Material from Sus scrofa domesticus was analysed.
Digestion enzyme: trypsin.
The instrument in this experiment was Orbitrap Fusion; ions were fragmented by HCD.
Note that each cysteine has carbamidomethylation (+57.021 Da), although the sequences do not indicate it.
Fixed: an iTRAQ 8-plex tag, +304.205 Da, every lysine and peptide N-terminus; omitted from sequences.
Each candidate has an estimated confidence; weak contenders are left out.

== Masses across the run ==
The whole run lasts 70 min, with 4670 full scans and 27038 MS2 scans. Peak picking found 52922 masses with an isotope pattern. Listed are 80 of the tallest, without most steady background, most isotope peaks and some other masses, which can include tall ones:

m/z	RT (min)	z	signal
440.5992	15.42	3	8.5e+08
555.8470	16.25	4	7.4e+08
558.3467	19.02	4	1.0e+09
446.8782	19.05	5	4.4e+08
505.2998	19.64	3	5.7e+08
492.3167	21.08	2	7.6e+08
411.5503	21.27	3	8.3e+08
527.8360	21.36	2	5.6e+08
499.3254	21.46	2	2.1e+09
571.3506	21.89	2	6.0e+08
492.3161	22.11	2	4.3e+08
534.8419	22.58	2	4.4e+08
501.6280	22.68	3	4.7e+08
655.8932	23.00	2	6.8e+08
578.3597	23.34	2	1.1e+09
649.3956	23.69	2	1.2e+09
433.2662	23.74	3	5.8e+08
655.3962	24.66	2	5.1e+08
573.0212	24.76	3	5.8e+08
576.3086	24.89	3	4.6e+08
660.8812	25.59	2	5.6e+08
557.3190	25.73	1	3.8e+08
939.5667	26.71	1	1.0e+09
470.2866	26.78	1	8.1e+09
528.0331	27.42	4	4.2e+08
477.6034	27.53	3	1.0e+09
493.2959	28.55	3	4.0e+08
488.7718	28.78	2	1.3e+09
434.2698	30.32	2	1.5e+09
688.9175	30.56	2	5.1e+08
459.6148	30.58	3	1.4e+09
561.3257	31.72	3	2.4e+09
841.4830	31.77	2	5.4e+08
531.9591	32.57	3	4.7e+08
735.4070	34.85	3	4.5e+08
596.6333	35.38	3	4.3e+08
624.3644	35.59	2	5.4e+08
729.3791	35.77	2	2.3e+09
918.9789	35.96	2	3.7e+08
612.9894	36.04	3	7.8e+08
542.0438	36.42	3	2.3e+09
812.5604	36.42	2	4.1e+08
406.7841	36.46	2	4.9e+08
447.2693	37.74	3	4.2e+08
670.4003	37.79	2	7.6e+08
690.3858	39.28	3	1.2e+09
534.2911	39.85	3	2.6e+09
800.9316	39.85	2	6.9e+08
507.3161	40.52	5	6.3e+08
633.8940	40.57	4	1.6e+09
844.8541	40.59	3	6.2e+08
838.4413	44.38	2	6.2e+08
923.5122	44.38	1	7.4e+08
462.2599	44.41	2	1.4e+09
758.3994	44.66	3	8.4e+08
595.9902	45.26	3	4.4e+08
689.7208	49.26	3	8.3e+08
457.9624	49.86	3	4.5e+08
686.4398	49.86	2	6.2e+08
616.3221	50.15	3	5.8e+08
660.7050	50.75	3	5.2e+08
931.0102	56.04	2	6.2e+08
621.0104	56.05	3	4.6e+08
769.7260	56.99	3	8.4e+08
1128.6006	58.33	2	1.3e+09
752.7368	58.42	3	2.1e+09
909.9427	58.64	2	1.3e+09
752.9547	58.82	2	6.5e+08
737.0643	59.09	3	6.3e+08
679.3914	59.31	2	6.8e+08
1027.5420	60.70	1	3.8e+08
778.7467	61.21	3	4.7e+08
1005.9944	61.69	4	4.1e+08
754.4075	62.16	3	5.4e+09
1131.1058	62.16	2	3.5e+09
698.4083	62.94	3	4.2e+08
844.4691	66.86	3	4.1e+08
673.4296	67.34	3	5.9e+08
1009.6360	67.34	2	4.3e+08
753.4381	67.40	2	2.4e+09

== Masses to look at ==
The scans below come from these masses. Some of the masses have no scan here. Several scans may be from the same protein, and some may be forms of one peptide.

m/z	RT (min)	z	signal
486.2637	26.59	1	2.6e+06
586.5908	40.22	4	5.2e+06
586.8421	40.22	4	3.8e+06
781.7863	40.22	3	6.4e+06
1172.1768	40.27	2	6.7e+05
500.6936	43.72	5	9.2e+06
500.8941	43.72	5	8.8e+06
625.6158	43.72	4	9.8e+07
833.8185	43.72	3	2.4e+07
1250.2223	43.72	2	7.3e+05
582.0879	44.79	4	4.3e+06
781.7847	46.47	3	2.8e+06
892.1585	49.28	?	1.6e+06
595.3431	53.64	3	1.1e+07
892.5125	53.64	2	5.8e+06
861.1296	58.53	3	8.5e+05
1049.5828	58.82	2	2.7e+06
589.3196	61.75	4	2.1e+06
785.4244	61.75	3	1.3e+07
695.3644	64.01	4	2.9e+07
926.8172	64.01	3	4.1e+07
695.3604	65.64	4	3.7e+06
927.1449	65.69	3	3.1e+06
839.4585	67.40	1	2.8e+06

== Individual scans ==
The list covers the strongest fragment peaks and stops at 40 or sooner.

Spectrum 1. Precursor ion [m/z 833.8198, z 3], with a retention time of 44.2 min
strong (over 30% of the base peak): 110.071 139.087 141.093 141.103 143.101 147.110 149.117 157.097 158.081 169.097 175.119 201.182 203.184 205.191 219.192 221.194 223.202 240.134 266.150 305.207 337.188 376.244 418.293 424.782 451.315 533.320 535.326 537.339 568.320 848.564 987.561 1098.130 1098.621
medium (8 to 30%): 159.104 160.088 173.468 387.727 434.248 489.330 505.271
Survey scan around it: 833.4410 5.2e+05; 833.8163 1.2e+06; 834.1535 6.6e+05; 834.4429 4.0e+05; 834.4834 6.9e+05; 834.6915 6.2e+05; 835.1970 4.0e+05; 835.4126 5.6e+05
Fragment assignments:
* 175.12 = y1 +R
* 848.56 = y4 +QLK
* 424.78 = y4++
* 418.29 = b1 +I
* 489.33 = b2 +A
Assignment: IAEKDEEIDQLKR
Estimated confidence: fairly confident
Source protein: Myosin-1 (MYH1, Q9TV61) (or a close relative)

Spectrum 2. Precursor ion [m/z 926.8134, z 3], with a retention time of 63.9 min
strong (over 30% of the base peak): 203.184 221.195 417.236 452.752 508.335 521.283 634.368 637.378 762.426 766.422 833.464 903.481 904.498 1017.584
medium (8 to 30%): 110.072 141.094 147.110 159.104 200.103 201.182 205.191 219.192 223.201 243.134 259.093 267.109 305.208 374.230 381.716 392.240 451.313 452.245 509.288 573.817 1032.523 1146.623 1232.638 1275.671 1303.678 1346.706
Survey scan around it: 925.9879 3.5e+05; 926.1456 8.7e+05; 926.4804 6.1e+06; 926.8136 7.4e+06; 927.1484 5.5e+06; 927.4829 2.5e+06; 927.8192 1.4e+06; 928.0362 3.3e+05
Fragment assignments:
* 451.31 = y1 +K
* 508.34 = y2 +G
* 637.38 = y3 +E
* 766.42 = y4 +E
* 903.48 = y5 +H
* 452.25 = y5++
* 1032.52 = y6 +E
* 1232.64 = y8 +SL
* 1303.68 = y9 +A
* 392.24 = b1 +S
* 521.28 = b2 +E
* 634.37 = b3 +I
* 762.43 = b4 +Q
* 833.46 = b5 +A
* 904.50 = b6 +A
* 1017.58 = b7 +L
* 1146.62 = b8 +E
* 1275.67 = b9 +E
* 1346.71 = b10 +A
* 200.10 = internal QA
* 243.13 = internal EI
* 259.09 = internal EE
* 267.11 = internal EH
* 110.07 = immonium H
Assignment: SEIQAALEEAEASLEHEEGK
Estimated confidence: tentative
Could also be: SELQAALEEAEASLEHEEGK (tentative)
Source protein: Myosin-1 (MYH1, Q9TV61) (or a close relative)

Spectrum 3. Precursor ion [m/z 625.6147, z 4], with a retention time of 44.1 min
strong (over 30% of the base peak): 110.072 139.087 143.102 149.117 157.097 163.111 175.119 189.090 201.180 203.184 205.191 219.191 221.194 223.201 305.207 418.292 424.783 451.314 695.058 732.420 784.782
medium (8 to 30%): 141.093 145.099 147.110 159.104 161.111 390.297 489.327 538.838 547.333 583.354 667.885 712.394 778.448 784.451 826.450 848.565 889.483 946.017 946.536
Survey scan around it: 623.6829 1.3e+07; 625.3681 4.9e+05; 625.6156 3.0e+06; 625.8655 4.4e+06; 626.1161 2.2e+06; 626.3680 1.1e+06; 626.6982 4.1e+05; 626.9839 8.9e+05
The same neutral mass as scan 1, in a different charge state and at about the same time. The peaks in common include that scan's b1, b2, y1, y4 and y4++.
Fragment assignments:
* 175.12 = y1 +R
* 848.57 = y4 +QLK
* 424.78 = y4++
* 538.84 = y6++ +ID
* 667.89 = y8++ +EE
* 418.29 = b1 +I
* 489.33 = b2 +A
* 583.35 = b5++ +EKD
* 712.39 = b7++ +EE
* 826.45 = b9++ +ID
* 390.30 = a1
Assignment: IAEKDEEIDQLKR
Estimated confidence: confident
Source protein: Myosin-1 (MYH1, Q9TV61) (or a close relative)

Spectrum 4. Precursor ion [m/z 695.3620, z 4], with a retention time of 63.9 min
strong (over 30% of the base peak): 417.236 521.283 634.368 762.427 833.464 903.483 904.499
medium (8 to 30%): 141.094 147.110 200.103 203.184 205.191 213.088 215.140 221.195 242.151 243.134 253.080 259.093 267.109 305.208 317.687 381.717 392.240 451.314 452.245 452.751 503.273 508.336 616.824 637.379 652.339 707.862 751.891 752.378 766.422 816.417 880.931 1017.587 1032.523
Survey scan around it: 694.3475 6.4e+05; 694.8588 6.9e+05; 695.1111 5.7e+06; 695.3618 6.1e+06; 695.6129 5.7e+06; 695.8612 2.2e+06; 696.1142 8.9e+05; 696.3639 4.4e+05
Fragment assignments:
* 451.31 = y1 +K
* 508.34 = y2 +G
* 637.38 = y3 +E
* 766.42 = y4 +E
* 903.48 = y5 +H
* 452.25 = y5++
* 1032.52 = y6 +E
* 616.82 = y8++ +SL
* 652.34 = y9++ +A
* 752.38 = y11++ +AE
* 392.24 = b1 +S
* 521.28 = b2 +E
* 634.37 = b3 +I
* 762.43 = b4 +Q
* 833.46 = b5 +A
* 904.50 = b6 +A
* 1017.59 = b7 +L
* 707.86 = y10-H2O++
* 503.27 = b2-H2O
* 200.10 = internal QA
* 215.14 = internal EI-CO
* 242.15 = internal IQ
* 243.13 = internal EI
* 259.09 = internal EE
* 267.11 = internal EH
Assignment: SEIQAALEEAEASLEHEEGK
Estimated confidence: tentative
Could also be: SELQAALEEAEASLEHEEGK (tentative)
Source protein: Myosin-1 (MYH1, Q9TV61) (or a close relative)

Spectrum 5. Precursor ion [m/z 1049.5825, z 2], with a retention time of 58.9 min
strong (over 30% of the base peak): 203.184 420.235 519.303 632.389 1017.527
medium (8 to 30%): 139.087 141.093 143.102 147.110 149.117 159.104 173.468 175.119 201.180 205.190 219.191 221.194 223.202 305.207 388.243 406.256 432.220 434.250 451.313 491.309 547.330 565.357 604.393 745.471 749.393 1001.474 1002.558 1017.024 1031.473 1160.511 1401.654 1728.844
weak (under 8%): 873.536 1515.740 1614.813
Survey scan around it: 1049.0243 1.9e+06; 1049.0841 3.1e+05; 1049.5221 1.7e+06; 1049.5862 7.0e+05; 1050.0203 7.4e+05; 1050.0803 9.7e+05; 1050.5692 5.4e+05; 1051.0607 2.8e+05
Fragment assignments:
* 451.31 = y1 +K
* 565.36 = y3 +GG
* 434.25 = b1 +E
* 547.33 = b2 +I
* 749.39 = b4 +SD
* 491.31 = y2-NH3
* 1515.74 = b11-H2O
* 406.26 = a1
* 305.21 = whole tag
Assignment: EISDLTEQIAEGGK
Estimated confidence: tentative
Source protein: Myosin-1 (MYH1, Q9TV61) (or a close relative), if the peptide is right

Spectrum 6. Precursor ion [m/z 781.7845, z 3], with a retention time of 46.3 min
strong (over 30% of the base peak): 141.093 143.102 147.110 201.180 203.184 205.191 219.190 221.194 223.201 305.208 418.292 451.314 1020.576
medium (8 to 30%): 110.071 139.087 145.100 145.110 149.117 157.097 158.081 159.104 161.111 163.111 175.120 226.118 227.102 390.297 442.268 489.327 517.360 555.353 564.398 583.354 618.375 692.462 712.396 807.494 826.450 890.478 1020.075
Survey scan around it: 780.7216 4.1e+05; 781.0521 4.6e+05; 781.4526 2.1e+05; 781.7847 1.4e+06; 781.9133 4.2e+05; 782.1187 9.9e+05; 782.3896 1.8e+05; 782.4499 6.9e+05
Relative to scan 3, this peptide measures about 156.10 Da lighter. Shared peaks include that scan's b1, b2, b5++, b7++ and b9++. Moved by the same mass: that scan's y4 to 692.46 (y3 here).
Fragment assignments:
* 451.31 = y1 +K
* 564.40 = y2 +L
* 692.46 = y3 +Q
* 807.49 = y4 +D
* 418.29 = b1 +I
* 489.33 = b2 +A
* 618.38 = b3 +E
* 583.35 = b5++ +KD
* 712.40 = b7++ +EE
* 826.45 = b9++ +ID
* 890.48 = b10++ +Q
* 390.30 = a1
Assignment: IAEKDEEIDQLK
Estimated confidence: confident
Source protein: Myosin-1 (MYH1, Q9TV61) (or a close relative)

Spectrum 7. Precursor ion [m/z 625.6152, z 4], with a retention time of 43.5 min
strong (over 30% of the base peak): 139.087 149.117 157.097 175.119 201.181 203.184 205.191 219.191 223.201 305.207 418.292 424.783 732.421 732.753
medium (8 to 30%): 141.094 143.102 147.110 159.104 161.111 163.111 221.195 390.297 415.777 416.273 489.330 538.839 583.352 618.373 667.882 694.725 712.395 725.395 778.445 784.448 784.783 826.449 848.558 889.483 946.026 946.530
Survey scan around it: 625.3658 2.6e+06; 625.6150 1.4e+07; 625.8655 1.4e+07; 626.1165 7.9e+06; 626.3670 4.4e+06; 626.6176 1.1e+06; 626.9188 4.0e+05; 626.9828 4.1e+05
Same precursor as scan 3. Shared peaks include that scan's b5++, b7++, b9++, y1, y4, y4++, y6++ and y8++.
Fragment assignments:
* 175.12 = y1 +R
* 848.56 = y4 +QLK
* 424.78 = y4++
* 538.84 = y6++ +ID
* 667.88 = y8++ +EE
* 725.40 = y9++ +D
* 694.73 = y12+++ +AEK
* 418.29 = b1 +I
* 489.33 = b2 +A
* 618.37 = b3 +E
* 583.35 = b5++ +KD
* 712.40 = b7++ +EE
* 826.45 = b9++ +ID
* 416.27 = y4-NH3++
* 390.30 = a1
Assignment: IAEKDEEIDQLKR
Estimated confidence: confident
Source protein: Myosin-1 (MYH1, Q9TV61) (or a close relative)

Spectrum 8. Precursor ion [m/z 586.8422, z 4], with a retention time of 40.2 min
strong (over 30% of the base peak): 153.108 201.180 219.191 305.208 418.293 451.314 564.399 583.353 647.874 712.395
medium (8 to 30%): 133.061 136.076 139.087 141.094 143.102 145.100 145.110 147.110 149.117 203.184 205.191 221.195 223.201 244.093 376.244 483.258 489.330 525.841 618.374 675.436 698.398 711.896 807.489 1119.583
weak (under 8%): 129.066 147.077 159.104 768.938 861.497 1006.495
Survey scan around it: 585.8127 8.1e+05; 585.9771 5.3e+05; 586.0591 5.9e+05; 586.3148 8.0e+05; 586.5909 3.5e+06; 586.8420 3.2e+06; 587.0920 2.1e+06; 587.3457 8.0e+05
Fragment assignments:
* 451.31 = y1 +K
* 564.40 = y2 +L
* 807.49 = y4 +DQ
* 418.29 = b1 +I
* 489.33 = b2 +A
* 618.37 = b3 +E
* 525.84 = b4++ +K
* 583.35 = b5++ +D
* 647.87 = b6++ +E
* 712.40 = b7++ +E
* 768.94 = b8++ +I
* 675.44 = y3-NH3
* 244.09 = internal DQ
Assignment: IAEKDEEIDQLK picked at isotope +1
Estimated confidence: confident
Source protein: Myosin-1 (MYH1, Q9TV61) (or a close relative)

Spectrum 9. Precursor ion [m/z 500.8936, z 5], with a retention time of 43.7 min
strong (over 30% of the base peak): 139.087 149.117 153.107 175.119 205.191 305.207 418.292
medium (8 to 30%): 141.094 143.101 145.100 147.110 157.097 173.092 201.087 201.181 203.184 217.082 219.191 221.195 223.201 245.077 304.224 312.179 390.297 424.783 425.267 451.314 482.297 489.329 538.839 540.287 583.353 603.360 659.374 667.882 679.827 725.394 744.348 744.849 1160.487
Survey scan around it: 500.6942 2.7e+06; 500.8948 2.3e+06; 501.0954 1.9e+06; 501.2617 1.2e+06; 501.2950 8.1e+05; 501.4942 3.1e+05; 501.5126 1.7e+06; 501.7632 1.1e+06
Fragment assignments:
* 175.12 = y1 +R
* 424.78 = y4++ +QLK
* 482.30 = y5++ +D
* 538.84 = y6++ +I
* 603.36 = y7++ +E
* 667.88 = y8++ +E
* 725.39 = y9++ +D
* 418.29 = b1 +I
* 489.33 = b2 +A
* 583.35 = b5++ +EKD
* 659.37 = y8-NH3++
* 390.30 = a1
Assignment: IAEKDEEIDQLKR picked at isotope +1
Estimated confidence: confident
Source protein: Myosin-1 (MYH1, Q9TV61) (or a close relative)

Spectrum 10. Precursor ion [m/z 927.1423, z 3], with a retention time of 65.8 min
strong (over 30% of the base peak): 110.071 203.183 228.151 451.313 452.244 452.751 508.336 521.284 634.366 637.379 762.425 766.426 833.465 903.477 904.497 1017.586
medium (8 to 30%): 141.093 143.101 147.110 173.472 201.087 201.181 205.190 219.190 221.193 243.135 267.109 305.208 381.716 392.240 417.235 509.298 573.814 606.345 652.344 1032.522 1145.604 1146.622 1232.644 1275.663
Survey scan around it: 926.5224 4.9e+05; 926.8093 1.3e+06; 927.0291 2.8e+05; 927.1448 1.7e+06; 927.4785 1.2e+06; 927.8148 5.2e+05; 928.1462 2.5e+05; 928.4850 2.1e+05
Fragment assignments:
* 451.31 = y1 +K
* 508.34 = y2 +G
* 637.38 = y3 +E
* 766.43 = y4 +E
* 903.48 = y5 +H
* 452.24 = y5++
* 1032.52 = y6 +E
* 1145.60 = y7 +L
* 1232.64 = y8 +S
* 652.34 = y9++ +A
* 392.24 = b1 +S
* 521.28 = b2 +E
* 634.37 = b3 +I
* 762.43 = b4 +Q
* 833.47 = b5 +A
* 904.50 = b6 +A
* 1017.59 = b7 +L
* 1146.62 = b8 +E
* 1275.66 = b9 +E
* 201.09 = internal EA
* 267.11 = internal EH
* 110.07 = immonium H
* 305.21 = whole tag
Assignment: SEIQAALEEAEASLEHEEGK picked at isotope +1
Estimated confidence: tentative
Could also be: SELQAALEEAEASLEHEEGK picked at isotope +1 (tentative)
Source protein: Myosin-1 (MYH1, Q9TV61) (or a close relative)

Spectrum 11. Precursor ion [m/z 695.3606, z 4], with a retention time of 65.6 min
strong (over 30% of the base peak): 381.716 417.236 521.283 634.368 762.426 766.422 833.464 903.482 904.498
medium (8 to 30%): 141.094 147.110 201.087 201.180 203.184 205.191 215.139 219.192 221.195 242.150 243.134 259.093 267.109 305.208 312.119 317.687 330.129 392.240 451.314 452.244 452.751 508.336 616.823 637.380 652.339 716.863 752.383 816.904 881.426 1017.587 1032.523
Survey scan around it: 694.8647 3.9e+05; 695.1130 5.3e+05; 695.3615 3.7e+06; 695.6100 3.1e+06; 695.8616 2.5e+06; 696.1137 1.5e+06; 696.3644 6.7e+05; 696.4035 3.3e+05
Fragment assignments:
* 451.31 = y1 +K
* 508.34 = y2 +G
* 637.38 = y3 +E
* 766.42 = y4 +E
* 903.48 = y5 +H
* 452.24 = y5++
* 1032.52 = y6 +E
* 616.82 = y8++ +SL
* 652.34 = y9++ +A
* 716.86 = y10++ +E
* 752.38 = y11++ +A
* 816.90 = y12++ +E
* 881.43 = y13++ +E
* 392.24 = b1 +S
* 521.28 = b2 +E
* 634.37 = b3 +I
* 762.43 = b4 +Q
* 833.46 = b5 +A
* 904.50 = b6 +A
* 1017.59 = b7 +L
* 201.09 = internal EA
* 215.14 = internal EI-CO
* 242.15 = internal IQ
* 243.13 = internal EI
* 259.09 = internal EE
* 267.11 = internal EH
* 312.12 = internal EEA-H2O
* 330.13 = internal EEA
Assignment: SEIQAALEEAEASLEHEEGK
Estimated confidence: tentative
Could also be: SELQAALEEAEASLEHEEGK (tentative)
Source protein: Myosin-1 (MYH1, Q9TV61) (or a close relative)

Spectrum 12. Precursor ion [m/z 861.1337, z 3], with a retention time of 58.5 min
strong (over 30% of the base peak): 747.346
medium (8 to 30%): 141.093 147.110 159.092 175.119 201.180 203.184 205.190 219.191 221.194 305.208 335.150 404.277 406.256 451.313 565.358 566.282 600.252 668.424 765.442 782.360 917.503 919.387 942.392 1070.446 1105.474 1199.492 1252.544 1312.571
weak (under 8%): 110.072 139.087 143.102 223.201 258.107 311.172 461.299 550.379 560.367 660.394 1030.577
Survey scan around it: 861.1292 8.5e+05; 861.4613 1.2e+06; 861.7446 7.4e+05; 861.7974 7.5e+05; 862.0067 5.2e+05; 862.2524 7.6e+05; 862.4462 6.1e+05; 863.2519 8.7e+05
Fragment assignments:
* 451.31 = y1 +K
* 565.36 = y3 +GG
* 765.44 = y5 +AE
* 660.39 = b3 +NLQ
* 917.50 = b5 +QE
* 1030.58 = b6 +I
Assignment: NLQQEISDLTEQIAEGGK
Estimated confidence: fairly confident
Source protein: Myosin-1 (MYH1, Q9TV61) (or a close relative)

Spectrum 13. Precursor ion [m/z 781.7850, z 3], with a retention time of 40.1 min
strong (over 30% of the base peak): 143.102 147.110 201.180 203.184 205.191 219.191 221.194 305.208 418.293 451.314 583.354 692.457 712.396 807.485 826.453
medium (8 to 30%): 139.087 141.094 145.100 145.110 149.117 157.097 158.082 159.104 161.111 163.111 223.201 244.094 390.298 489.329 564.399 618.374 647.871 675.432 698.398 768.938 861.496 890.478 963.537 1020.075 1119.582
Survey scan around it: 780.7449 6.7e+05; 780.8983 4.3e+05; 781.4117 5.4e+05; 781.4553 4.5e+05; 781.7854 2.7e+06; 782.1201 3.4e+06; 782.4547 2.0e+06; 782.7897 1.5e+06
Same precursor as scan 6, but 6 min earlier. Recurring here: scan 6's b5++, b7++, b9++, b10++, y1, y2, y3 and y4.
Fragment assignments:
* 451.31 = y1 +K
* 564.40 = y2 +L
* 692.46 = y3 +Q
* 807.49 = y4 +D
* 963.54 = y11++
* 418.29 = b1 +I
* 489.33 = b2 +A
* 618.37 = b3 +E
* 583.35 = b5++ +KD
* 647.87 = b6++ +E
* 712.40 = b7++ +E
* 768.94 = b8++ +I
* 826.45 = b9++ +D
* 890.48 = b10++ +Q
* 675.43 = y3-NH3
* 390.30 = a1
* 244.09 = internal DQ
Assignment: IAEKDEEIDQLK
Estimated confidence: confident
Source protein: Myosin-1 (MYH1, Q9TV61) (or a close relative)

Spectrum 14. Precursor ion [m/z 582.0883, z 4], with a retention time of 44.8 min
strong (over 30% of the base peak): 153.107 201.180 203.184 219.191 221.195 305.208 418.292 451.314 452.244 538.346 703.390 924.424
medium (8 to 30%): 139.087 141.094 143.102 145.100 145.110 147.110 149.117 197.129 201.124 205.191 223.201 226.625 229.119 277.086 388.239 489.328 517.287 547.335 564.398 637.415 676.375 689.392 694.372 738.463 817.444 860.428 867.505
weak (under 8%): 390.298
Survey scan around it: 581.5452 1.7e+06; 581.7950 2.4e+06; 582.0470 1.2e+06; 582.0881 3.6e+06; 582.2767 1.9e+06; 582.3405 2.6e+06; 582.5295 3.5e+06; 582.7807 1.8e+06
Fragment assignments:
* 451.31 = y1 +K
* 564.40 = y2 +L
* 418.29 = b1 +I
* 489.33 = b2 +A
* 703.39 = b7++
* 817.44 = b9++ +ID
* 694.37 = b7-H2O++
* 390.30 = a1
* 305.21 = whole tag
Assignment: IAEKD[Dehydrated]EEIDQLK
Estimated confidence: doubtful
Could also be: IAEKDE[Dehydrated]EIDQLK (doubtful); IAEKDEE[Dehydrated]IDQLK (doubtful); IAE[Dehydrated]KDEEIDQLK (doubtful)
Source protein: Myosin-1 (MYH1, Q9TV61) (or a close relative)

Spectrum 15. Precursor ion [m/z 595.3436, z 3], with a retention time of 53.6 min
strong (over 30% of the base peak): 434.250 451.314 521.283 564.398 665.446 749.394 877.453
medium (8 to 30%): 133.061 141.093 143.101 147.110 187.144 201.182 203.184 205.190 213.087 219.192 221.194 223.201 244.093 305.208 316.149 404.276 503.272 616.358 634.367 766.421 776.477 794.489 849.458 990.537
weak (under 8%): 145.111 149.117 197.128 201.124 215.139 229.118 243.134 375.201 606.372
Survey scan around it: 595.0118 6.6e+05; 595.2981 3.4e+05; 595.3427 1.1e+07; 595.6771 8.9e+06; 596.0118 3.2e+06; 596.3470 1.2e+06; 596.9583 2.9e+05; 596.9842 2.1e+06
Fragment assignments:
* 451.31 = y1 +K
* 564.40 = y2 +L
* 665.45 = y3 +T
* 794.49 = y4 +E
* 434.25 = b1 +E
* 521.28 = b2 +S
* 634.37 = b3 +L
* 749.39 = b4 +D
* 877.45 = b5 +Q
* 990.54 = b6 +L
* 776.48 = y4-H2O
* 503.27 = b2-H2O
* 616.36 = b3-H2O
* 606.37 = a3
* 849.46 = a5
* 187.14 = internal TL-CO
* 197.13 = internal TL-H2O
* 201.12 = internal SL
* 215.14 = internal TL
* 229.12 = internal LD
* 243.13 = internal LE
* 244.09 = internal DQ
* 316.15 = internal SLD
Assignment: ESLDQLETLK
Estimated confidence: confident
Source protein: Myosin-1 (MYH1, Q9TV61) (or a close relative)

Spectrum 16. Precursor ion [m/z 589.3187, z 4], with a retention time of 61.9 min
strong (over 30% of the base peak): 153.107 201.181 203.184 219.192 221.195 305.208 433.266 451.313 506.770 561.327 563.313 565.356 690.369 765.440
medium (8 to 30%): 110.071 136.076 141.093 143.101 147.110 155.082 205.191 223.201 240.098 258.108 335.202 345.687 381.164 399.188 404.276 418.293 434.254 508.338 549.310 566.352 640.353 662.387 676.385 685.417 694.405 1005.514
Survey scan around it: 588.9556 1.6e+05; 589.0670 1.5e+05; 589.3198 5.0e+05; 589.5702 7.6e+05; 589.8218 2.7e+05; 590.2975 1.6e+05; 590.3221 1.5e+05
Against scan 12, this peptide measures about 227.13 Da lighter. Recurring here: that scan's y1, y3 and y5. Shifted by that mass: that scan's b3 to 433.27 (b1 here), b5 to 690.37 (b3 here).
Fragment assignments:
* 451.31 = y1 +K
* 508.34 = y2 +G
* 565.36 = y3 +G
* 694.41 = y4 +E
* 765.44 = y5 +A
* 433.27 = b1 +Q
* 561.33 = b2 +Q
* 690.37 = b3 +E
* 1005.51 = b6 +ISD
* 676.39 = y4-H2O
* 662.39 = a3
* 240.10 = internal AEG-H2O
* 258.11 = internal AEG
Assignment: QQEISDLTEQIAEGGK
Estimated confidence: confident
Source protein: Myosin-1 (MYH1, Q9TV61) (or a close relative)

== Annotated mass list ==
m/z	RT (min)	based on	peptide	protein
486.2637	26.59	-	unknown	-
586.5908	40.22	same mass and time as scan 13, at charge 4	IAEKDEEIDQLK	MYH1 (or a close relative)
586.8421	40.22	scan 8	IAEKDEEIDQLK picked at isotope +1	MYH1 (or a close relative)
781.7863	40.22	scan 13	IAEKDEEIDQLK	MYH1 (or a close relative)
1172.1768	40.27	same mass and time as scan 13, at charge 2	IAEKDEEIDQLK	MYH1 (or a close relative)
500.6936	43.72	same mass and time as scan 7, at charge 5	IAEKDEEIDQLKR	MYH1 (or a close relative)
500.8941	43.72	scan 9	IAEKDEEIDQLKR picked at isotope +1	MYH1 (or a close relative)
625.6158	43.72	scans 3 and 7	IAEKDEEIDQLKR	MYH1 (or a close relative)
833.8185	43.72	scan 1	IAEKDEEIDQLKR	MYH1 (or a close relative)
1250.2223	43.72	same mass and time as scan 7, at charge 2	IAEKDEEIDQLKR	MYH1 (or a close relative)
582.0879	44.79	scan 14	IAEKD[Dehydrated]EEIDQLK (site uncertain)	MYH1 (or a close relative)
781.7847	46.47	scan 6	IAEKDEEIDQLK	MYH1 (or a close relative)
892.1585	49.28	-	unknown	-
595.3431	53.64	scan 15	ESLDQLETLK	MYH1 (or a close relative)
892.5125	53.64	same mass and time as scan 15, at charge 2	ESLDQLETLK	MYH1 (or a close relative)
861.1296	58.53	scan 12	NLQQEISDLTEQIAEGGK	MYH1 (or a close relative)
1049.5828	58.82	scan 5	EISDLTEQIAEGGK (uncertain)	MYH1 (or a close relative), if the peptide is right
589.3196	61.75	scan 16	QQEISDLTEQIAEGGK	MYH1 (or a close relative)
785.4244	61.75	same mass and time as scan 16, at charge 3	QQEISDLTEQIAEGGK	MYH1 (or a close relative)
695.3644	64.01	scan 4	SEIQAALEEAEASLEHEEGK (I or L uncertain)	MYH1 (or a close relative)
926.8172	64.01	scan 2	SEIQAALEEAEASLEHEEGK (I or L uncertain)	MYH1 (or a close relative)
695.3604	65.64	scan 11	SEIQAALEEAEASLEHEEGK (I or L uncertain)	MYH1 (or a close relative)
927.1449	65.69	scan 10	SEIQAALEEAEASLEHEEGK picked at isotope +1 (I or L uncertain)	MYH1 (or a close relative)
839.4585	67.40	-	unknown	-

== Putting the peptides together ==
- Scans 1, 2, 3, 4, 6, 7, 8, 9, 10, 11, 12, 13, 14, 15 and 16: 6 peptides of Myosin-1 (MYH1, Q9TV61). These scans cover residues 1494-1503, 1508-1525, 1542-1561 and 1580-1592 of its 1939 residues. Each could also come from a close relative. Scan 5 may belong here too.